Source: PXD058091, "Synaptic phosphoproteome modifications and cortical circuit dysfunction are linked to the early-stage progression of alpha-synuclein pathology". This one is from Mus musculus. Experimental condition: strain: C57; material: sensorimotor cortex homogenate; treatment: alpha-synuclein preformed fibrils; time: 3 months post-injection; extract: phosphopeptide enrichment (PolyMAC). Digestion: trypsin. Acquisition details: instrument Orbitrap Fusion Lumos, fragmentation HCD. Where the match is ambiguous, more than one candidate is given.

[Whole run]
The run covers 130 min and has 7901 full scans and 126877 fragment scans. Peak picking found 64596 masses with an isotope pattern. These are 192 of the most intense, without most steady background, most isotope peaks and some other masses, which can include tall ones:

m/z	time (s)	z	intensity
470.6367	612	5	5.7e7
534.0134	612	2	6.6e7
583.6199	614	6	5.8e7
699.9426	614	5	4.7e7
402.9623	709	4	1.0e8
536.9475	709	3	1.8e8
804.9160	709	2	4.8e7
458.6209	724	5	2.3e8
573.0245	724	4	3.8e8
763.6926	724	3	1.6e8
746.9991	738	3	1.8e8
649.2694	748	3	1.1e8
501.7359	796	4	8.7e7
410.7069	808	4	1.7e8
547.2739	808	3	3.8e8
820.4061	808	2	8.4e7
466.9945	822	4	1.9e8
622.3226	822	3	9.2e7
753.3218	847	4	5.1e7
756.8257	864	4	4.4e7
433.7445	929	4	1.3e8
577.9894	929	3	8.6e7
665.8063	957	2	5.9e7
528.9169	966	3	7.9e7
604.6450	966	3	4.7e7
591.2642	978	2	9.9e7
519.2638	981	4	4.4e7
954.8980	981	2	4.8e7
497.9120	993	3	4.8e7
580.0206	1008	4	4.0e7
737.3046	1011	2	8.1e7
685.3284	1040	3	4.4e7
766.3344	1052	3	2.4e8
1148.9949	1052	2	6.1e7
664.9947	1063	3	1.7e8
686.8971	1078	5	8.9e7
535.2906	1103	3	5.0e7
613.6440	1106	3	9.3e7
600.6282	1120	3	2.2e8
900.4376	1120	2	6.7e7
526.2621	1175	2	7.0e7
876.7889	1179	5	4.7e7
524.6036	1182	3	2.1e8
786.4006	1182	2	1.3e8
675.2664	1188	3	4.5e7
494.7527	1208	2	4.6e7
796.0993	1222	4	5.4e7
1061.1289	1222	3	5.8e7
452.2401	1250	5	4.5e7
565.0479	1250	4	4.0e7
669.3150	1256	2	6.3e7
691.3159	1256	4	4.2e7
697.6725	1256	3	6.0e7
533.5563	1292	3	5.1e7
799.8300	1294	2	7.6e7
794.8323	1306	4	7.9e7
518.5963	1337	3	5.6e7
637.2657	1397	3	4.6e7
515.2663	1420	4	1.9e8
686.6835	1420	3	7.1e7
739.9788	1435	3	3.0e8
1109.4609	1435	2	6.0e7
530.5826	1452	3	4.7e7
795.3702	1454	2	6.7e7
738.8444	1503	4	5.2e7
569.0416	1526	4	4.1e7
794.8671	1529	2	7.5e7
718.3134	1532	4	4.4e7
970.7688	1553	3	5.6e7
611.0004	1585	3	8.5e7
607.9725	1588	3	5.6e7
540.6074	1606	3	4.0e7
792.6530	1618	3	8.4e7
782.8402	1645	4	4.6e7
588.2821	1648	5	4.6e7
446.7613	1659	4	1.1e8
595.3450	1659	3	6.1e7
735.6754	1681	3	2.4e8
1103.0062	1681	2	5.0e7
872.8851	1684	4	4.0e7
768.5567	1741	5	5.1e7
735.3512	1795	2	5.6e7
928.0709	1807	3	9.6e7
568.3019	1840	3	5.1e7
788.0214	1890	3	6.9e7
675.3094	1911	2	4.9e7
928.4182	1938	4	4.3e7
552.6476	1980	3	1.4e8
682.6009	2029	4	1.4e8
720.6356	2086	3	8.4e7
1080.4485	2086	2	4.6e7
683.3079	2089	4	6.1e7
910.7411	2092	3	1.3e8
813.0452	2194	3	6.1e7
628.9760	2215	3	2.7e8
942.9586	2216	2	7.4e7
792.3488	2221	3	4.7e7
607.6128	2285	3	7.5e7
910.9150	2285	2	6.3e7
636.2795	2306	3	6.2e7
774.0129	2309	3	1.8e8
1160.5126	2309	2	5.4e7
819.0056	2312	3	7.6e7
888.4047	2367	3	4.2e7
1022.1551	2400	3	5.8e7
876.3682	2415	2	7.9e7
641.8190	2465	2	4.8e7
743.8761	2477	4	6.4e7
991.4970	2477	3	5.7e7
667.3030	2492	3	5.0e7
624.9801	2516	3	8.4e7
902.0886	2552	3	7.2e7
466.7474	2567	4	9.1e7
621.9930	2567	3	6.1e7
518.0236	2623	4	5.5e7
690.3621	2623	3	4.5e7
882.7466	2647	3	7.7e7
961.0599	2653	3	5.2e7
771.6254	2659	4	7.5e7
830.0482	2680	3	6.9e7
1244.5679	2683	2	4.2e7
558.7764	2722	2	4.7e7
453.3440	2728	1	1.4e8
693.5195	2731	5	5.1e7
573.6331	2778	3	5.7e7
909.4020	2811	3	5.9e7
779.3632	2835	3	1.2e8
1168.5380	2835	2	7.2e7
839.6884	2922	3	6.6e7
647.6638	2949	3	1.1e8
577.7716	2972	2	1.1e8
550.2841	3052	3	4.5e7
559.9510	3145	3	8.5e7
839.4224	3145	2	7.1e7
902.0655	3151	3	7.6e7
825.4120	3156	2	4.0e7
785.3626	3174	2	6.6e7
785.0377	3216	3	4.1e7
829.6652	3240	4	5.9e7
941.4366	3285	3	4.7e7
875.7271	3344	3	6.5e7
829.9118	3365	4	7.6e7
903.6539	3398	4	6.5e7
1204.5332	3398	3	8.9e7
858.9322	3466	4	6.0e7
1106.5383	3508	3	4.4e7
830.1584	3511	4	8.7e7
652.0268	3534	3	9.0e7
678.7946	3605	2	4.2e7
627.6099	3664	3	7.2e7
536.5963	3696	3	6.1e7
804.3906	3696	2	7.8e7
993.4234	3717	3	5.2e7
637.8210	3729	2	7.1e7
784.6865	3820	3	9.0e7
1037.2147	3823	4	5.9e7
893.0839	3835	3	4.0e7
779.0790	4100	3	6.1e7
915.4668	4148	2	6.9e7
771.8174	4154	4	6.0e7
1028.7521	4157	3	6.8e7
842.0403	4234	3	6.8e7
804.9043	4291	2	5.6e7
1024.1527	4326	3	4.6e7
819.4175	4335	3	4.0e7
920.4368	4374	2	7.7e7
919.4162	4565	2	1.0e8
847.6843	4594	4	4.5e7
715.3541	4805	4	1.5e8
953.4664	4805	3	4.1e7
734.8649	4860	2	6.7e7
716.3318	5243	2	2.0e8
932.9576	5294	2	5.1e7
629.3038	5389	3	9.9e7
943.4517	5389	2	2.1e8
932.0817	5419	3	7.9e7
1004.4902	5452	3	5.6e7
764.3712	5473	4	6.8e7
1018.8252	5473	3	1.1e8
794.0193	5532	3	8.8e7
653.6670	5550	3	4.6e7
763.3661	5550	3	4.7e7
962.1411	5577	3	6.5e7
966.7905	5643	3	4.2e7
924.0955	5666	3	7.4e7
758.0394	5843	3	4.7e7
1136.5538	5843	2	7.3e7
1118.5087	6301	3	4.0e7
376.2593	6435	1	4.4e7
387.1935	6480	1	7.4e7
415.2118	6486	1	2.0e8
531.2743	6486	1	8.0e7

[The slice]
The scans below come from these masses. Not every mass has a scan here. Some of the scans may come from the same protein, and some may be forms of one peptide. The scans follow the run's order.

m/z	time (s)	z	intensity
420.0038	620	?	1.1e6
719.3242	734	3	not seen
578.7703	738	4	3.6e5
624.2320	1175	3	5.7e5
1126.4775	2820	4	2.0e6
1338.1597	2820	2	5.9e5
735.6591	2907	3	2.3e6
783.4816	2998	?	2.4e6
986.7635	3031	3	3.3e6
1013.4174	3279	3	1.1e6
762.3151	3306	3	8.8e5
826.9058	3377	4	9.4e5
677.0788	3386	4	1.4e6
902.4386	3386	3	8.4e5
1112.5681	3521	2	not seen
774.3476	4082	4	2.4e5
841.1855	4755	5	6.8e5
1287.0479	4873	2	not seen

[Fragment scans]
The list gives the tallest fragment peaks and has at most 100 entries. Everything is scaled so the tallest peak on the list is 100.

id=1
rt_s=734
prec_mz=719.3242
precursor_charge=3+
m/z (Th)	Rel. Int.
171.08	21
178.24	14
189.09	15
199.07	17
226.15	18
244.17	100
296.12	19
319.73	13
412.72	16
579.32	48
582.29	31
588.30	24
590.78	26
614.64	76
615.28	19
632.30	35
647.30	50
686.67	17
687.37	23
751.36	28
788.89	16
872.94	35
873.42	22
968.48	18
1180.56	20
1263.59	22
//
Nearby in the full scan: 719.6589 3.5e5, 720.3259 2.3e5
Marked peaks: a2 at 189.09 | b2-H2O at 199.07 | y2-H2O at 226.15 | y2 at 244.17 | b3-H2O at 296.12 | y7++ at 412.72 | int. PPAGQK at 579.32 | y5 at 588.30 | y11++ at 590.78 | y12-H3PO4++ at 632.30 | y18+++ at 647.30 | precursor-H3PO4+++ at 686.67 | y6 at 687.37 | y15-H3PO4++ at 788.89 | y17-H3PO4++ at 872.94 | y9 at 968.48 | y11 at 1180.56 | y12-H3PO4 at 1263.59
Interpretation: ESPPAGQKT[Phospho]PDSGHVSQEPK
Match confidence: 90%
Runners-up: none close

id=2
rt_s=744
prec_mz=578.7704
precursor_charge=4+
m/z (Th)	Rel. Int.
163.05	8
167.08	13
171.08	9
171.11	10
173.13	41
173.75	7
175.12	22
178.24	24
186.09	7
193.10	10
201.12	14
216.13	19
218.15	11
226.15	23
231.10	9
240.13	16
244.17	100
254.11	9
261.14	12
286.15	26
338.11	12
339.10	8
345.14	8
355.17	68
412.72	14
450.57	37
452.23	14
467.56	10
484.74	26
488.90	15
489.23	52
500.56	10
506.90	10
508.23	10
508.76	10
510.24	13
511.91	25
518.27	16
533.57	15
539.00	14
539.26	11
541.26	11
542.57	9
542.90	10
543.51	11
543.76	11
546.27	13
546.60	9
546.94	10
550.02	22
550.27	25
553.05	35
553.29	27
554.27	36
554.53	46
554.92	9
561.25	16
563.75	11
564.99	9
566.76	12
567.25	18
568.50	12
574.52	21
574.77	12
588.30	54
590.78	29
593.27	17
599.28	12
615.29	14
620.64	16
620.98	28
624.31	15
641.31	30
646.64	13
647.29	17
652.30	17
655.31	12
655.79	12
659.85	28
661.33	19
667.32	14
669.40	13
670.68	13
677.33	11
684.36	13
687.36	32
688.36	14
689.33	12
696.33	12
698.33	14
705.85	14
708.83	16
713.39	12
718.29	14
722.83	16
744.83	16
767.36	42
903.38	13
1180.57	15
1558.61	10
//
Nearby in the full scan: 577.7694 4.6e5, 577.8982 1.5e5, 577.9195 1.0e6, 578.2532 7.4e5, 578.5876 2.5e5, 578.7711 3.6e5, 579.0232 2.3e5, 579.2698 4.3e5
Relative to scan 1, this peptide measures about 156.10 Da heavier. Recurring here: scan 1's y2, y5, y6, y7++, y11 and y11++.
Marked peaks: y2-H2O at 226.15 | y2 at 244.17 | b2 at 286.15 | b3-H3PO4 at 355.17 | y7++ at 412.72 | b4-H3PO4 at 452.23 | y9++ at 484.74 | b15+++ at 542.57 | b15+++ 13C at 542.90 | precursor-H3PO4++++ at 554.27 | precursor-H3PO4++++ 13C at 554.53 | b10++ at 566.76 | precursor-NH3++++ at 574.52 | precursor-NH3++++ 13C at 574.77 | y5 at 588.30 | y11++ at 590.78 | int. PDSGHV at 593.27 | b11++ at 615.29 | y18+++ at 620.64 | y12++ at 641.31 | b18+++ at 647.29 | b13-H3PO4++ at 667.32 | b7-H3PO4 at 677.33 | y6 at 687.36 | b6 at 718.29 | b14++ at 744.83 | b8 at 903.38 | y11 at 1180.57
Interpretation: RES[Phospho]PPAGQKTPDSGHVSQEPK
Match confidence: 99%
Runners-up: none close

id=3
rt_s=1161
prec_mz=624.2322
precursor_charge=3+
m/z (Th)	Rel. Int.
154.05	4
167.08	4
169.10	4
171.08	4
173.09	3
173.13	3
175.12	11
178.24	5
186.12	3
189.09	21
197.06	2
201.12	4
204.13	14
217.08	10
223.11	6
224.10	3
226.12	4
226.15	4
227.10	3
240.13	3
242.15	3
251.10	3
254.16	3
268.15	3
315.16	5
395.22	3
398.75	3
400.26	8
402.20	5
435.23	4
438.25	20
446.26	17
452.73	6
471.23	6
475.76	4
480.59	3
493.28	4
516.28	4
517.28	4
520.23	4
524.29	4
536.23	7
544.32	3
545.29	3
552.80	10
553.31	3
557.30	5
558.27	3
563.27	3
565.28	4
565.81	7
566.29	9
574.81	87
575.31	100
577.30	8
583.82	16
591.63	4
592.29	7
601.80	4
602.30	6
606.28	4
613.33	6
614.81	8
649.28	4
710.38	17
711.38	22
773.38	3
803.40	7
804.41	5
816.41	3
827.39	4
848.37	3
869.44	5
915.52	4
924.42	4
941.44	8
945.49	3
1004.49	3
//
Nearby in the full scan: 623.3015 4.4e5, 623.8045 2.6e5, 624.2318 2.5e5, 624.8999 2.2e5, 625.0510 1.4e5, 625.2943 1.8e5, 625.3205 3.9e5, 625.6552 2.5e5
Marked peaks: a2 at 189.09 | b2 at 217.08 | y7++ at 402.20 | y4 at 446.26 | y5 at 577.30 | y7 at 803.40
Interpretation: SENSSTQS[Phospho]S[Phospho]PEMPTTK
Match confidence: 15%
Runners-up: SENSS[Phospho]TQSS[Phospho]PEMPTTK, 15%; SENS[Phospho]STQSS[Phospho]PEMPTTK, 15%; SENSST[Phospho]QSS[Phospho]PEMPTTK, 10%; anything else, 45%

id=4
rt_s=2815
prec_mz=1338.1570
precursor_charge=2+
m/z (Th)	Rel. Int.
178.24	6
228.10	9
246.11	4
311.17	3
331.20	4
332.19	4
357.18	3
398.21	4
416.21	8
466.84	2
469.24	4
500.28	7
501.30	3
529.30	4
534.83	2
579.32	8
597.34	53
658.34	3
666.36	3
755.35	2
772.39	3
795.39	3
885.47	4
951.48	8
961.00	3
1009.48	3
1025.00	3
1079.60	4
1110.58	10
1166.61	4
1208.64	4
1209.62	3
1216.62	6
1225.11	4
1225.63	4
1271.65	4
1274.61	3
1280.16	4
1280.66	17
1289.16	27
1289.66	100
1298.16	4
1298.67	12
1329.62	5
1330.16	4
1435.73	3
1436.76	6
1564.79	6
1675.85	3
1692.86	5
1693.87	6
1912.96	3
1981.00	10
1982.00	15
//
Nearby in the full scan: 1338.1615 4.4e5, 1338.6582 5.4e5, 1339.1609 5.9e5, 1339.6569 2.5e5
Marked peaks: b3-H2O at 228.10 | b3 at 246.11 | y3 at 332.19 | int. IEN at 357.18 | b5-H2O at 398.21 | b5 at 416.21 | y5 at 500.28 | b6 at 529.30 | y6 at 597.34 | b7 at 658.34 | y7-H3PO4 at 666.36 | b8-NH3 at 755.35 | b8 at 772.39 | y8-H3PO4 at 795.39 | b9 at 885.47 | y9-H3PO4 at 951.48 | y17++ at 1009.48 | y10-H3PO4 at 1079.60 | y21-H3PO4++ at 1166.61 | y11-H3PO4 at 1208.64 | precursor-H3PO4++ at 1289.16 | precursor-NH3++ at 1329.62 | y14-H3PO4 at 1564.79 | y15-H3PO4 at 1692.86 | y15-H3PO4 13C at 1693.87 | b18-H3PO4 at 1981.00 | b18-H3PO4 13C at 1982.00
Interpretation: SSAIGIENIQEVQEKRES[Phospho]PPAGQK
Match confidence: 99%
Runners-up: none close

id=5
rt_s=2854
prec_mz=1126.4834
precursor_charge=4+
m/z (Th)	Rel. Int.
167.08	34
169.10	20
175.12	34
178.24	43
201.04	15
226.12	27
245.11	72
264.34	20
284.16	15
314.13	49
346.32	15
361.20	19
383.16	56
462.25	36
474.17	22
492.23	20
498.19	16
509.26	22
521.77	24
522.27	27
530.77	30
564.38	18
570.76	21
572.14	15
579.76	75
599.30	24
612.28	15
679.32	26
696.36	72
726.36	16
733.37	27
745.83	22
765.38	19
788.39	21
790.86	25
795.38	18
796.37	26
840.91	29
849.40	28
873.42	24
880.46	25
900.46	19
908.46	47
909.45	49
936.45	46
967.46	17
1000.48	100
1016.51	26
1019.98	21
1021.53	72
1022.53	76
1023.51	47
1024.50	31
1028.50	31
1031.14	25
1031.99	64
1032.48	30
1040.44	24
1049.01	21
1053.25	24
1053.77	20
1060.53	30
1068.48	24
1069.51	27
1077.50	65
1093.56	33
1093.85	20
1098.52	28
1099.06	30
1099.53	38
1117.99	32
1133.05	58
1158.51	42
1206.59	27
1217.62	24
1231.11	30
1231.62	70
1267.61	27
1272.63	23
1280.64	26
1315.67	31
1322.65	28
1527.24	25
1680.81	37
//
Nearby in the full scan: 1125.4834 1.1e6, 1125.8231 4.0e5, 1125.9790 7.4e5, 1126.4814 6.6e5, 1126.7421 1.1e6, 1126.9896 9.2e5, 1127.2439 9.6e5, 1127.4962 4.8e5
Marked peaks: b2-NH3 at 169.10 | y1 at 175.12 | y2 at 361.20 | y3 at 462.25 | y9-H3PO4++ at 530.77 | y9-H2O++ at 570.76 | y9++ at 579.76 | y4 at 599.30 | b7 at 679.32 | y5 at 696.36 | y6-H3PO4 at 765.38 | y13-H3PO4++ at 790.86 | b9 at 849.40 | b19++ at 1000.48 | b20++ at 1049.01 | y9-H3PO4 at 1060.53 | b22-H3PO4++ at 1133.05 | y9 at 1158.51 | b24-H3PO4++ at 1231.11 | b24-H3PO4++ 13C at 1231.62 | b25-H3PO4++ at 1280.64
Interpretation: KGPGSHDAVQPRPSAEQQEPVS[Phospho]PVVS[Phospho]PQQS[Phospho]PPTS[Phospho]PHTWR
Match confidence: 85%
Runners-up: anything else, 15%

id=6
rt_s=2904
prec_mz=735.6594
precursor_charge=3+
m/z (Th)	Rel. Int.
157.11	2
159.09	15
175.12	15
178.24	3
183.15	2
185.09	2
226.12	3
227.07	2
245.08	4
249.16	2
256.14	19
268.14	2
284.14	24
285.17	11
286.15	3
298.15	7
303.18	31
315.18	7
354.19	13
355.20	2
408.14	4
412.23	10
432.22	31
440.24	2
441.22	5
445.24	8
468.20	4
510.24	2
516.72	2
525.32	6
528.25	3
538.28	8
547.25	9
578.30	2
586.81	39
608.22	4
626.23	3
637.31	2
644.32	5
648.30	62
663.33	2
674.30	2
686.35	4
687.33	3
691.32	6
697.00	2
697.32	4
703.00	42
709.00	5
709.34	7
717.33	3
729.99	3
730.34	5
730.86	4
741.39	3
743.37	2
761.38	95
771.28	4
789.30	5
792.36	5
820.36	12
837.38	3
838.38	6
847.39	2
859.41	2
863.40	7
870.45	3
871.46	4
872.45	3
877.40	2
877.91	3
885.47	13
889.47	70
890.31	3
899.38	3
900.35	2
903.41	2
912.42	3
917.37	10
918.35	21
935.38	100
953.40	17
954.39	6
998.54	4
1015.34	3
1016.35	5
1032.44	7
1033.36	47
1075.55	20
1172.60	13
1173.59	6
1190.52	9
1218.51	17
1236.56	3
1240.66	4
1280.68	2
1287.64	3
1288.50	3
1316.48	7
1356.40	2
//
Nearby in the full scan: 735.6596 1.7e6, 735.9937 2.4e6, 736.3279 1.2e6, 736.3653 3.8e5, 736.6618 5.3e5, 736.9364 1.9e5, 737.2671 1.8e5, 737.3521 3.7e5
Marked peaks: y1-H2O at 157.11 | imm. W at 159.09 | y1 at 175.12 | int. ED-H2O at 227.07 | int. ED at 245.08 | int. PW-CO at 256.14 | b2-NH3 at 268.14 | int. PW at 284.14 | b2 at 285.17 | y2-NH3 at 286.15 | y2 at 303.18 | int. WK at 315.18 | b3-H3PO4 at 354.19 | int. YED at 408.14 | int. PWK at 412.23 | y3 at 432.22 | b4-H3PO4 at 441.22 | y7++ at 445.24 | b8-H3PO4++ at 468.20 | b9-H3PO4++ at 516.72 | int. PWKI at 525.32 | b5-H3PO4 at 528.25 | y8++ at 538.28 | y4 at 547.25 | y9-NH3++ at 578.30 | y9++ at 586.81 | b5-H2O at 608.22 | b5 at 626.23 | y10++ at 644.32 | y5 at 648.30 | b6-H3PO4 at 691.32 | precursor-H3PO4+++ at 703.00 | precursor-NH3+++ at 729.99 | int. PWKITD at 741.39 | y6-H2O at 743.37 | y6 at 761.38 | b6-H2O at 771.28 | b6 at 789.30 | b7-H3PO4 at 820.36 | b14-H3PO4++ at 838.38 | y7-H2O at 871.46 | y7-NH3 at 872.45 | y14++ at 877.40 | y14++ 13C at 877.91 | y7 at 889.47 | b8-H3PO4 at 935.38 | b8-H2O at 1015.34 | b8-NH3 at 1016.35 | b9-H3PO4 at 1032.44 | b8 at 1033.36 | y8 at 1075.55 | y9 at 1172.60 | b10-H3PO4 at 1218.51 | y10 at 1287.64 | a10 at 1288.50 | b10 at 1316.48
Interpretation: RQS[Phospho]SSYEDPWKITDEQR
Match confidence: 90%
Runners-up: RQSS[Phospho]SYEDPWKITDEQR, 5%

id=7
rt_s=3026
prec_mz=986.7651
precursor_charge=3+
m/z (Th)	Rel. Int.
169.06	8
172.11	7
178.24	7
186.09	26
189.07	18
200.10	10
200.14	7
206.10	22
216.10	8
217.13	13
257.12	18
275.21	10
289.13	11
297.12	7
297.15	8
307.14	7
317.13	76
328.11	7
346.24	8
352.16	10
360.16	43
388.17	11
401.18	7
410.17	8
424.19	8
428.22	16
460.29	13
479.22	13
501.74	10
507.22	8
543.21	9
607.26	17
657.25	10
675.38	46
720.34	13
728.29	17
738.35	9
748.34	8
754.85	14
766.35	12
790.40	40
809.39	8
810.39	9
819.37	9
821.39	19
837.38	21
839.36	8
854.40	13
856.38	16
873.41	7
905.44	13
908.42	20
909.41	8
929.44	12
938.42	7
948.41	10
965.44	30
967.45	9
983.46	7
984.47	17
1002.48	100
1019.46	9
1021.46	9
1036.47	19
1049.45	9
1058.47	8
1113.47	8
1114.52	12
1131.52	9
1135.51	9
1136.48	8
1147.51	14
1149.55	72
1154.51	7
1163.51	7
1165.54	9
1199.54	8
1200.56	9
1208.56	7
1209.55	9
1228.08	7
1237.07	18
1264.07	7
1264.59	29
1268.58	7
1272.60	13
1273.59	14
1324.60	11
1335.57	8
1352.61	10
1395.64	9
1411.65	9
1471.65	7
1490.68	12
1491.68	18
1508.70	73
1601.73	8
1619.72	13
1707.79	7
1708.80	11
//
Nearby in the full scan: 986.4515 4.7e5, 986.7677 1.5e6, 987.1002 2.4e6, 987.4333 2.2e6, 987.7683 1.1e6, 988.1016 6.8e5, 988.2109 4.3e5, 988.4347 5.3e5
Marked peaks: int. QA-CO at 172.11 | int. GQ at 186.09 | b2 at 189.07 | int. QA at 200.10 | int. AK at 200.14 | int. SQ at 216.10 | int. GQA at 257.12 | y2 at 275.21 | a3 at 289.13 | int. AQP at 297.15 | b3 at 317.13 | int. PDD at 328.11 | y3 at 346.24 | int. PFD at 360.16 | b4 at 388.17 | int. SQNA at 401.18 | int. FDF at 410.17 | int. SHAQ at 424.19 | y4 at 460.29 | y9++ at 501.74 | y6 at 675.38 | y13++ at 754.85 | y7 at 790.40 | y15++ at 854.40 | b17-H3PO4++ at 856.38 | y8 at 905.44 | y9-H2O at 984.47 | y9 at 1002.48 | y20-H3PO4++ at 1114.52 | y10 at 1149.55 | y20-H2O++ at 1154.51 | y20++ at 1163.51 | y22-H3PO4++ at 1208.56 | y23-H3PO4++ at 1237.07 | y11 at 1264.59 | y24-H3PO4++ at 1272.60 | b14-H3PO4 at 1352.61 | y12 at 1411.65 | y13-H2O at 1490.68 | y13-NH3 at 1491.68 | y13 at 1508.70 | y14-NH3 at 1619.72 | y15 at 1707.79 | y15 13C at 1708.80
Interpretation: MGQAGSTIS[Phospho]NSHAQPFDFPDDSQNAKK
Match confidence: 60%
Runners-up: MGQAGSTISNS[Phospho]HAQPFDFPDDSQNAKK, 35%

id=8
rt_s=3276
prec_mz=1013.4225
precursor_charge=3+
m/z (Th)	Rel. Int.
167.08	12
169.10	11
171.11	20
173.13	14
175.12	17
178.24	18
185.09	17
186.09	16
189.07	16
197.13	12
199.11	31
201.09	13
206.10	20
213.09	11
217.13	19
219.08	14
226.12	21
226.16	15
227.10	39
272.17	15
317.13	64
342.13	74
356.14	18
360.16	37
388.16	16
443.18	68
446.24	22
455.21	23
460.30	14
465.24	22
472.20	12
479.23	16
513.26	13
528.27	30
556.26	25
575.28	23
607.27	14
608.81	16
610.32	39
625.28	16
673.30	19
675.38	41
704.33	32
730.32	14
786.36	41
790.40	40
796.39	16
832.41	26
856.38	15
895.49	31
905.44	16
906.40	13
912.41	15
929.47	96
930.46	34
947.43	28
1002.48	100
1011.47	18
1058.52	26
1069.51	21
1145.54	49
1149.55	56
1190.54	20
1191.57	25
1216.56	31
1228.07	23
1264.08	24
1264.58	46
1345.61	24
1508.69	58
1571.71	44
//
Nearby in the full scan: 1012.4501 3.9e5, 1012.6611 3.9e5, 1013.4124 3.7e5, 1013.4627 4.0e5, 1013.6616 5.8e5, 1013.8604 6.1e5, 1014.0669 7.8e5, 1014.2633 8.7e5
Marked peaks: b2 at 189.07 | b3 at 317.13 | int. PFD at 360.16 | b4 at 388.16 | y10++ at 575.28 | y6 at 675.38 | y7 at 790.40 | y8 at 905.44 | y9 at 1002.48 | y10 at 1149.55 | y11 at 1264.58 | y13 at 1508.69
Interpretation: MGQAGS[Phospho]TIS[Phospho]NSHAQPFDFPDDSQNAKK
Match confidence: 20%
Runners-up: MGQAGS[Phospho]T[Phospho]ISNSHAQPFDFPDDSQNAKK, 20%; MGQAGSTIS[Phospho]NS[Phospho]HAQPFDFPDDSQNAKK, 15%; MGQAGST[Phospho]IS[Phospho]NSHAQPFDFPDDSQNAKK, 10%; anything else, 35%

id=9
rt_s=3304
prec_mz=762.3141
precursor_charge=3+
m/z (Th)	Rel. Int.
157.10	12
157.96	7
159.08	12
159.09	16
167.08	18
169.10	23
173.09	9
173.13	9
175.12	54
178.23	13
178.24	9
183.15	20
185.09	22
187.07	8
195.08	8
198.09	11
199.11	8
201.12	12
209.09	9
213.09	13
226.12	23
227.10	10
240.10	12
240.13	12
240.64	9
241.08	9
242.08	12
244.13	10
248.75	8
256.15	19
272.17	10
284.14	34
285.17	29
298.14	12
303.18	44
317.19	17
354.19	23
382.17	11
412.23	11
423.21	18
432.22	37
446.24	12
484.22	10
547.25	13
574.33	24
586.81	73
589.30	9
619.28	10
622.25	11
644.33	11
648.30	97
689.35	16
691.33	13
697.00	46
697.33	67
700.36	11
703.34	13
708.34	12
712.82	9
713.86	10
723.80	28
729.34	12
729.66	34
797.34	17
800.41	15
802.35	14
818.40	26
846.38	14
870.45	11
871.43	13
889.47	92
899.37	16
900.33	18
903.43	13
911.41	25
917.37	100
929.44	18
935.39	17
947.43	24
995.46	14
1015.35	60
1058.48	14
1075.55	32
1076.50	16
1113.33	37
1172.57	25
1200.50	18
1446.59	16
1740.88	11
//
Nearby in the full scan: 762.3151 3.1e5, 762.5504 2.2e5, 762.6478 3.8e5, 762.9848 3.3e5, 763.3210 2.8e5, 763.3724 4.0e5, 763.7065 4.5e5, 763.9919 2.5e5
Marked peaks: imm. W at 159.09 | y1 at 175.12 | int. DP-CO at 185.09 | int. DP at 213.09 | int. PW-CO at 256.15 | int. PW at 284.14 | b2 at 285.17 | y2 at 303.18 | b3-H3PO4 at 354.19 | y3 at 432.22 | y4 at 547.25 | y9++ at 586.81 | y10++ at 644.33 | y5 at 648.30 | precursor-H3PO4+++ at 729.66 | y7 at 889.47 | b7-H3PO4 at 900.33 | y14++ at 917.37 | b8-H3PO4 at 1015.35 | y8 at 1075.55 | b8 at 1113.33
Interpretation: RQS[Phospho]SSY[Phospho]EDPWKITDEQR
Match confidence: 25%
Runners-up: RQS[Phospho]S[Phospho]SYEDPWKITDEQR, 20%; RQS[Phospho]SS[Phospho]YEDPWKITDEQR, 20%; RQSS[Phospho]S[Phospho]YEDPWKITDEQR, 10%; anything else, 25%

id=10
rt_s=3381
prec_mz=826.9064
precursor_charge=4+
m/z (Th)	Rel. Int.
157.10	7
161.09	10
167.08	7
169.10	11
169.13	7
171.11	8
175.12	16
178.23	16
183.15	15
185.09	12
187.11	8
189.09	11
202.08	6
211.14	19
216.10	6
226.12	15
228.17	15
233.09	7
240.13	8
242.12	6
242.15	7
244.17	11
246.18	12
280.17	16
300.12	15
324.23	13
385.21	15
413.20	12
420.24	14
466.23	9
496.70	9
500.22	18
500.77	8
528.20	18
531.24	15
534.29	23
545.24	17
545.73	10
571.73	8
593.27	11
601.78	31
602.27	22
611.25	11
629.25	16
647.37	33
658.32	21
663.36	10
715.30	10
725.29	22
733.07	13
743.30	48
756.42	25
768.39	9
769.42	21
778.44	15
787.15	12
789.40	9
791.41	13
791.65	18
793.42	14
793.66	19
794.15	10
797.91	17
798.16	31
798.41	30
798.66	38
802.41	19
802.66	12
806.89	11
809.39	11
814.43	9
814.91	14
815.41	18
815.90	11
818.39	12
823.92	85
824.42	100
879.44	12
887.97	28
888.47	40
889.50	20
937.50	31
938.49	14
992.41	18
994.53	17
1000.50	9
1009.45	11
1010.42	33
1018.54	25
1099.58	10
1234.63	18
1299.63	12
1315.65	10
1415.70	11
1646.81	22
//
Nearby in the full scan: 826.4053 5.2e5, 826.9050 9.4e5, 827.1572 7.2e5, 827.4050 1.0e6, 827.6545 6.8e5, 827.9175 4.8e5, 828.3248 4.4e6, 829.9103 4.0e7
Marked peaks: a2 at 161.09 | b2 at 189.09 | y2-H2O at 228.17 | y2 at 246.18 | int. PSD at 300.12 | int. PLL at 324.23 | int. PSDL at 413.20 | y4 at 420.24 | y9-H2O++ at 500.77 | b5 at 528.20 | y5 at 534.29 | b6-H2O at 611.25 | b6 at 629.25 | y6 at 647.37 | a7 at 715.30 | b7-H2O at 725.29 | y20+++ at 733.07 | b7 at 743.30 | precursor-H3PO4++++ at 802.41 | precursor-H3PO4++++ 13C at 802.66 | y15-H2O++ at 814.91 | y15-NH3++ at 815.41 | y15++ at 823.92 | y15++ 13C at 824.42 | y16-NH3++ at 879.44 | y16++ at 887.97 | y16++ 13C at 888.47 | y8 at 889.50 | y17++ at 937.50 | b10-H3PO4 at 1010.42 | y9 at 1018.54 | y11 at 1234.63 | y15 at 1646.81
Interpretation: TSSDHTNPTS[Phospho]PLLVKPSDLSEENKINSSVK
Match confidence: 85%
Runners-up: TSSDHTNPT[Phospho]SPLLVKPSDLSEENKINSSVK, 10%

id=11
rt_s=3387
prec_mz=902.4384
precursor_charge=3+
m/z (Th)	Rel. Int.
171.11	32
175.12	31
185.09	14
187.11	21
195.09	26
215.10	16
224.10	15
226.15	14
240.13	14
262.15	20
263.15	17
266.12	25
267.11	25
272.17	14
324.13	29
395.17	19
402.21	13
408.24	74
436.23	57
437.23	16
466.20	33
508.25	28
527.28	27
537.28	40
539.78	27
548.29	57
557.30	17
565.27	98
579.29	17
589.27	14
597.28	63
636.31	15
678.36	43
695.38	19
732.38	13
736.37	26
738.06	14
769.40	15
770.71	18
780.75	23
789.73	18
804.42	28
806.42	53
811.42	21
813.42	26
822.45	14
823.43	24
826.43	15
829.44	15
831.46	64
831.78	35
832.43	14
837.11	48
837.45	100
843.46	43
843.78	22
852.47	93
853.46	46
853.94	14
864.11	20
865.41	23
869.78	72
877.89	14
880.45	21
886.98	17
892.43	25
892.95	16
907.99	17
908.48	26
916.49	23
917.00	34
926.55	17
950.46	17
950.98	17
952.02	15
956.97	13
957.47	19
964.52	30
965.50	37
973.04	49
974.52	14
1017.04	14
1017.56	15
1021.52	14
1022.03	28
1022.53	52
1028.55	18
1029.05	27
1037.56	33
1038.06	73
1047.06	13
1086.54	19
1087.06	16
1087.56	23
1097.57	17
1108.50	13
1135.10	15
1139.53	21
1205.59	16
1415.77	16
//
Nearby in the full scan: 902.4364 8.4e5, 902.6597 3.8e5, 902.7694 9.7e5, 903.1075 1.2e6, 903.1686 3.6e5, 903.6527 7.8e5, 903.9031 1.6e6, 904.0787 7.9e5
Marked peaks: b2 at 171.11 | y1 at 175.12 | y2 at 262.15 | int. AGH at 266.12 | int. GHE at 324.13 | int. AGHE at 395.17 | y4-H3PO4 at 402.21 | a5 at 408.24 | b5 at 436.23 | int. HELQ at 508.25 | a6 at 537.28 | b6 at 565.27 | y10-H3PO4++ at 597.28 | b7 at 678.36 | b8 at 806.42 | precursor-H3PO4+++ at 869.78 | y17-H3PO4++ at 965.50 | y18-H3PO4++ at 1022.03 | y18-H3PO4++ 13C at 1022.53
Interpretation: VAAGHELQPLAIVDQRPS[Phospho]SRAS[Phospho]SR
Match confidence: 35%
Runners-up: VAAGHELQPLAIVDQRPSS[Phospho]RAS[Phospho]SR, 35%; VAAGHELQPLAIVDQRPS[Phospho]S[Phospho]RASSR, 5%; anything else, 25%

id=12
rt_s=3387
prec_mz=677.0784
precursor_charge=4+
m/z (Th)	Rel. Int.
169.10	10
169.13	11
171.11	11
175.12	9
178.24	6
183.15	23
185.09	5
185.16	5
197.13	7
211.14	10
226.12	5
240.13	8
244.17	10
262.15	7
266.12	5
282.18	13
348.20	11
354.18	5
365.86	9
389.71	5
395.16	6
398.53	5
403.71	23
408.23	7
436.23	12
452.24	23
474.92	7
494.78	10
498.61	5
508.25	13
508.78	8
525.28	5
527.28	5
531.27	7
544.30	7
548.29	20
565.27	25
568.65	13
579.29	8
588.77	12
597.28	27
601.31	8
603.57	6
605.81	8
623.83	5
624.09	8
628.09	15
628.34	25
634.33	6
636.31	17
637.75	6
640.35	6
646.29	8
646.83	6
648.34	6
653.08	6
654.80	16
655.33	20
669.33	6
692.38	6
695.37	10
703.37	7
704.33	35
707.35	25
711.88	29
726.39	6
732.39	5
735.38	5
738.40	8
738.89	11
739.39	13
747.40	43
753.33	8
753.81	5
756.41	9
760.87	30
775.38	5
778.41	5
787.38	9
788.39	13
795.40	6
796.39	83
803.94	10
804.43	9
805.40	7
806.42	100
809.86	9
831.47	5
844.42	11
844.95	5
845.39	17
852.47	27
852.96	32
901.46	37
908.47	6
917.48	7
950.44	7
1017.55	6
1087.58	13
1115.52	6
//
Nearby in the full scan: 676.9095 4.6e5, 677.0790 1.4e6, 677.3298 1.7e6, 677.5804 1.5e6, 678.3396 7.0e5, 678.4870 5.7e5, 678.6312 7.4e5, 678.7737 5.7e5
Marked peaks: b2 at 171.11 | y1 at 175.12 | int. PL-CO at 183.15 | int. PS at 185.09 | int. PL at 211.14 | int. QP at 226.12 | y2 at 262.15 | int. AGH at 266.12 | int. PLA at 282.18 | int. AGHE at 395.16 | b8++ at 403.71 | a5 at 408.23 | b5 at 436.23 | b9++ at 452.24 | int. HELQ at 508.25 | b10++ at 508.78 | b11++ at 544.30 | b6 at 565.27 | y10-H3PO4++ at 597.28 | b18+++ at 628.34 | y10-NH3++ at 637.75 | y11-H3PO4++ at 654.80 | y12-H3PO4++ at 704.33 | y12++ at 753.33 | y13-H3PO4++ at 760.87 | b8-H2O at 788.39 | y14-H3PO4++ at 796.39 | b8 at 806.42 | y13++ at 809.86 | y14++ at 845.39 | y16-H3PO4++ at 901.46 | y16++ at 950.44 | b11 at 1087.58
Interpretation: VAAGHELQPLAIVDQRPSS[Phospho]RAS[Phospho]SR
Match confidence: 25%
Runners-up: VAAGHELQPLAIVDQRPS[Phospho]SRAS[Phospho]SR, 25%; VAAGHELQPLAIVDQRPS[Phospho]S[Phospho]RASSR, 25%; VAAGHELQPLAIVDQRPSS[Phospho]RASS[Phospho]R, 5%; anything else, 20%

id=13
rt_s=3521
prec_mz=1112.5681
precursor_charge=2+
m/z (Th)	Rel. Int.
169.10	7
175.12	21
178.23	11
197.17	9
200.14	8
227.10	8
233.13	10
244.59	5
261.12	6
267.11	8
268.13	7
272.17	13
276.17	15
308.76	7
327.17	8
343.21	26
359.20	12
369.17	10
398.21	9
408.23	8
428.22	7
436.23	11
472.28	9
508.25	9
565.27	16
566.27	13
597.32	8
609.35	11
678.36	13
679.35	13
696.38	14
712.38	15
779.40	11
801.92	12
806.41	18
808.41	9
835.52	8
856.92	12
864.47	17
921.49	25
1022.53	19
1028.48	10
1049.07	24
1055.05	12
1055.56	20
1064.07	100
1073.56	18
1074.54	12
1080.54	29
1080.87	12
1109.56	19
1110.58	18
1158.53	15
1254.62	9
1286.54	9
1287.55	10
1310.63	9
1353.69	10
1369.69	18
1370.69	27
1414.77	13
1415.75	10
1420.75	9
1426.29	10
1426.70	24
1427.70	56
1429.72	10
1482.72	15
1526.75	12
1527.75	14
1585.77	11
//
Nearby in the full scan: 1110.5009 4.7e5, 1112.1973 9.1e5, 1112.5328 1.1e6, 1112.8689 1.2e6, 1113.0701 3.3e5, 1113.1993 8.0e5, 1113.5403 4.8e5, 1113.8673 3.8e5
Marked peaks: y1 at 175.12 | a5 at 408.23 | y4-H3PO4 at 428.22 | b5 at 436.23 | b6 at 565.27 | b7 at 678.36 | y6-H3PO4 at 712.38 | b8 at 806.41 | b14 at 1414.77
Interpretation: VAAGHELQPLAIVDQRPSS[Phospho]R
Match confidence: 55%
Runners-up: VAAGHELQPLAIVDQRPS[Phospho]SR, 35%

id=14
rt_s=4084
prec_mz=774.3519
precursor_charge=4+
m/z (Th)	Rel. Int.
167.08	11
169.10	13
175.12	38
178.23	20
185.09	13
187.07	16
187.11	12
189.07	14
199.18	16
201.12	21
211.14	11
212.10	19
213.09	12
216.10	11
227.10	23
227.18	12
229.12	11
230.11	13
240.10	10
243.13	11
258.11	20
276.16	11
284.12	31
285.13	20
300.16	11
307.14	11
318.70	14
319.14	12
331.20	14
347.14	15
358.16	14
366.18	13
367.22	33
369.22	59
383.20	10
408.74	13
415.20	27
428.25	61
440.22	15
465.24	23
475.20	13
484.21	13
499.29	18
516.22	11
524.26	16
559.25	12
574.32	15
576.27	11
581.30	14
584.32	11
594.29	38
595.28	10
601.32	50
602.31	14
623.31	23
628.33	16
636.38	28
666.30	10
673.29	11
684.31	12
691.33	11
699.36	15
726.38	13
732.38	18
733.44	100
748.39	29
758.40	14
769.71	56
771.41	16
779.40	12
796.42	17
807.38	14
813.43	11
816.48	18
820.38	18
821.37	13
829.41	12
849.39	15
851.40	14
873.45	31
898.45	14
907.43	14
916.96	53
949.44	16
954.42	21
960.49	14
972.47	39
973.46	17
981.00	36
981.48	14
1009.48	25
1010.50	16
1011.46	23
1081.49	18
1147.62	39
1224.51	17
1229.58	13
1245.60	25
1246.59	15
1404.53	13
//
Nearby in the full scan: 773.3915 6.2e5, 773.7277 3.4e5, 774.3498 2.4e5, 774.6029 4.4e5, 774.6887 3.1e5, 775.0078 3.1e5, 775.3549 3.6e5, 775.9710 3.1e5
Marked peaks: a2 at 199.18 | b2 at 227.18 | y3 at 331.20 | y4 at 428.25 | y5 at 499.29 | b5 at 584.32 | y6 at 628.33 | b6 at 699.36 | y8-NH3 at 779.40 | y8 at 796.42 | b9 at 972.47 | y11-H2O at 1009.48 | y11-NH3 at 1010.50
Interpretation: LIDLEDSADVGEQPGEVGY[Phospho]SGSPAEAPPSK
Match confidence: 30%
Runners-up: LIDLEDSADVGEQPGEVGYSGS[Phospho]PAEAPPSK, 25%; LIDLEDSADVGEQPGEVGYS[Phospho]GSPAEAPPSK, 25%; anything else, 20%

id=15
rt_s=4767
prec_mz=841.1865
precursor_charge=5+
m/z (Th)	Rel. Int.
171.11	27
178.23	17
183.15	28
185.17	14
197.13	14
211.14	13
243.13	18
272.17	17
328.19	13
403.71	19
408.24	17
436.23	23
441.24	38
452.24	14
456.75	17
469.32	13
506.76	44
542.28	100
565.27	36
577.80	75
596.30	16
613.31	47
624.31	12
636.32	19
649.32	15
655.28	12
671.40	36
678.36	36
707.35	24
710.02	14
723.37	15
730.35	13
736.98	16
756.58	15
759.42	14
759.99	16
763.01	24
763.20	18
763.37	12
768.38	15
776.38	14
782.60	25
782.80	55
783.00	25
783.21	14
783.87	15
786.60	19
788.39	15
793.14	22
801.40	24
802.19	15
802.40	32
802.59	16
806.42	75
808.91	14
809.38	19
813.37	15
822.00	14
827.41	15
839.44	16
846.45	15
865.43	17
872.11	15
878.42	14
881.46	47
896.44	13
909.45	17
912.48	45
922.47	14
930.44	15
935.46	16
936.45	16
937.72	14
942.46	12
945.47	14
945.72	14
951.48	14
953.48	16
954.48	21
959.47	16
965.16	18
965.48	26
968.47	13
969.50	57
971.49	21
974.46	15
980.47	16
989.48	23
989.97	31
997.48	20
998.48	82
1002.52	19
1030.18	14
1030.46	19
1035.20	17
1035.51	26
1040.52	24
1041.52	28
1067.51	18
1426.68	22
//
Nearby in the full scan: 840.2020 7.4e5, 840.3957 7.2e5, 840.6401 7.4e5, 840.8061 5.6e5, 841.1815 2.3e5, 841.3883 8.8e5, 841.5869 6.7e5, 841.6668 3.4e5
Marked peaks: none made
Interpretation: unassigned

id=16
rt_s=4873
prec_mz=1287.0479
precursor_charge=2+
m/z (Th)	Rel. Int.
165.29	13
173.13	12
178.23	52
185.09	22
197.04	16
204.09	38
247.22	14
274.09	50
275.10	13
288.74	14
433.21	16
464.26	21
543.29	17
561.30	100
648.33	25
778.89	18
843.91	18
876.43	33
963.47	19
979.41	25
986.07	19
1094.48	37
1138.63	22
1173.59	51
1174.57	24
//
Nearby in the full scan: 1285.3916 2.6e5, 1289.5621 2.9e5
Marked peaks: y4 at 464.26 | y5 at 561.30 | y6 at 648.33 | y8 at 876.43 | y9 at 963.47 | y11 at 1173.59
Interpretation: YAYFNGC[Carbamidomethyl]SS[Phospho]PTAPLSPMSPPGYK picked at isotope +1
Match confidence: 60%
Runners-up: YAYFNGC[Carbamidomethyl]S[Phospho]SPTAPLSPMSPPGYK picked at isotope +1, 15%; YAYFNGC[Carbamidomethyl]SSPT[Phospho]APLSPMSPPGYK picked at isotope +1, 10%; anything else, 15%

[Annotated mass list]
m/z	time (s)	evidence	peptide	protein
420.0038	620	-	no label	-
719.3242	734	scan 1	ESPPAGQKT[Phospho]PDSGHVSQEPK	Rap1gap
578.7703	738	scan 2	RES[Phospho]PPAGQKTPDSGHVSQEPK	Rap1gap
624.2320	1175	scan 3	SENSSTQS[Phospho]S[Phospho]PEMPTTK (only a guess)	Rap1gap, if the peptide is right
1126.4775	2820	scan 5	KGPGSHDAVQPRPSAEQQEPVS[Phospho]PVVS[Phospho]PQQS[Phospho]PPTS[Phospho]PHTWR	Reps1
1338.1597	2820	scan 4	SSAIGIENIQEVQEKRES[Phospho]PPAGQK	Rap1gap
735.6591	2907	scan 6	RQS[Phospho]SSYEDPWKITDEQR (site uncertain)	Reps1
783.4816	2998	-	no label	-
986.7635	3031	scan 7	MGQAGSTIS[Phospho]NSHAQPFDFPDDSQNAKK (site uncertain)	Gja1
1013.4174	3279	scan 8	MGQAGS[Phospho]TIS[Phospho]NSHAQPFDFPDDSQNAKK (only a guess)	Gja1, if the peptide is right
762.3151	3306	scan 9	RQS[Phospho]SSY[Phospho]EDPWKITDEQR (only a guess)	Reps1, if the peptide is right
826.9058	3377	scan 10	TSSDHTNPTS[Phospho]PLLVKPSDLSEENKINSSVK (site uncertain)	Reps1
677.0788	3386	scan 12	VAAGHELQPLAIVDQRPSS[Phospho]RAS[Phospho]SR (site uncertain)	Gja1
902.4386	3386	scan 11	VAAGHELQPLAIVDQRPS[Phospho]SRAS[Phospho]SR (only a guess)	Gja1, if the peptide is right
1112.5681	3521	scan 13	VAAGHELQPLAIVDQRPSS[Phospho]R (site uncertain)	Gja1
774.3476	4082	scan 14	LIDLEDSADVGEQPGEVGY[Phospho]SGSPAEAPPSK (site uncertain)	Reps1
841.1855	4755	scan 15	no label	-
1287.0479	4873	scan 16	YAYFNGC[Carbamidomethyl]SS[Phospho]PTAPLSPMSPPGYK picked at isotope +1 (site uncertain)	Gja1

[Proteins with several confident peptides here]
- Scans 1, 2 and 4: 3 peptides of Rap1 GTPase-activating protein 1 (Rap1gap, A2ALS5). These scans cover residues 498-533 of its 663 residues. Scan 3 may belong here too.
- Scans 5, 6, 10 and 14: 4 peptides of RalBP1-associated Eps domain-containing protein 1 (Reps1, O54916). These scans cover residues 141-179, 270-286, 371-400 and 473-502 of its 795 residues. Scan 9 may belong here too.
- Scans 7, 12, 13 and 16: 4 peptides of Gap junction alpha-1 protein (Gja1, P23242). These scans cover residues 265-287 and 320-370 of its 382 residues. Scans 8 and 11 may belong here too.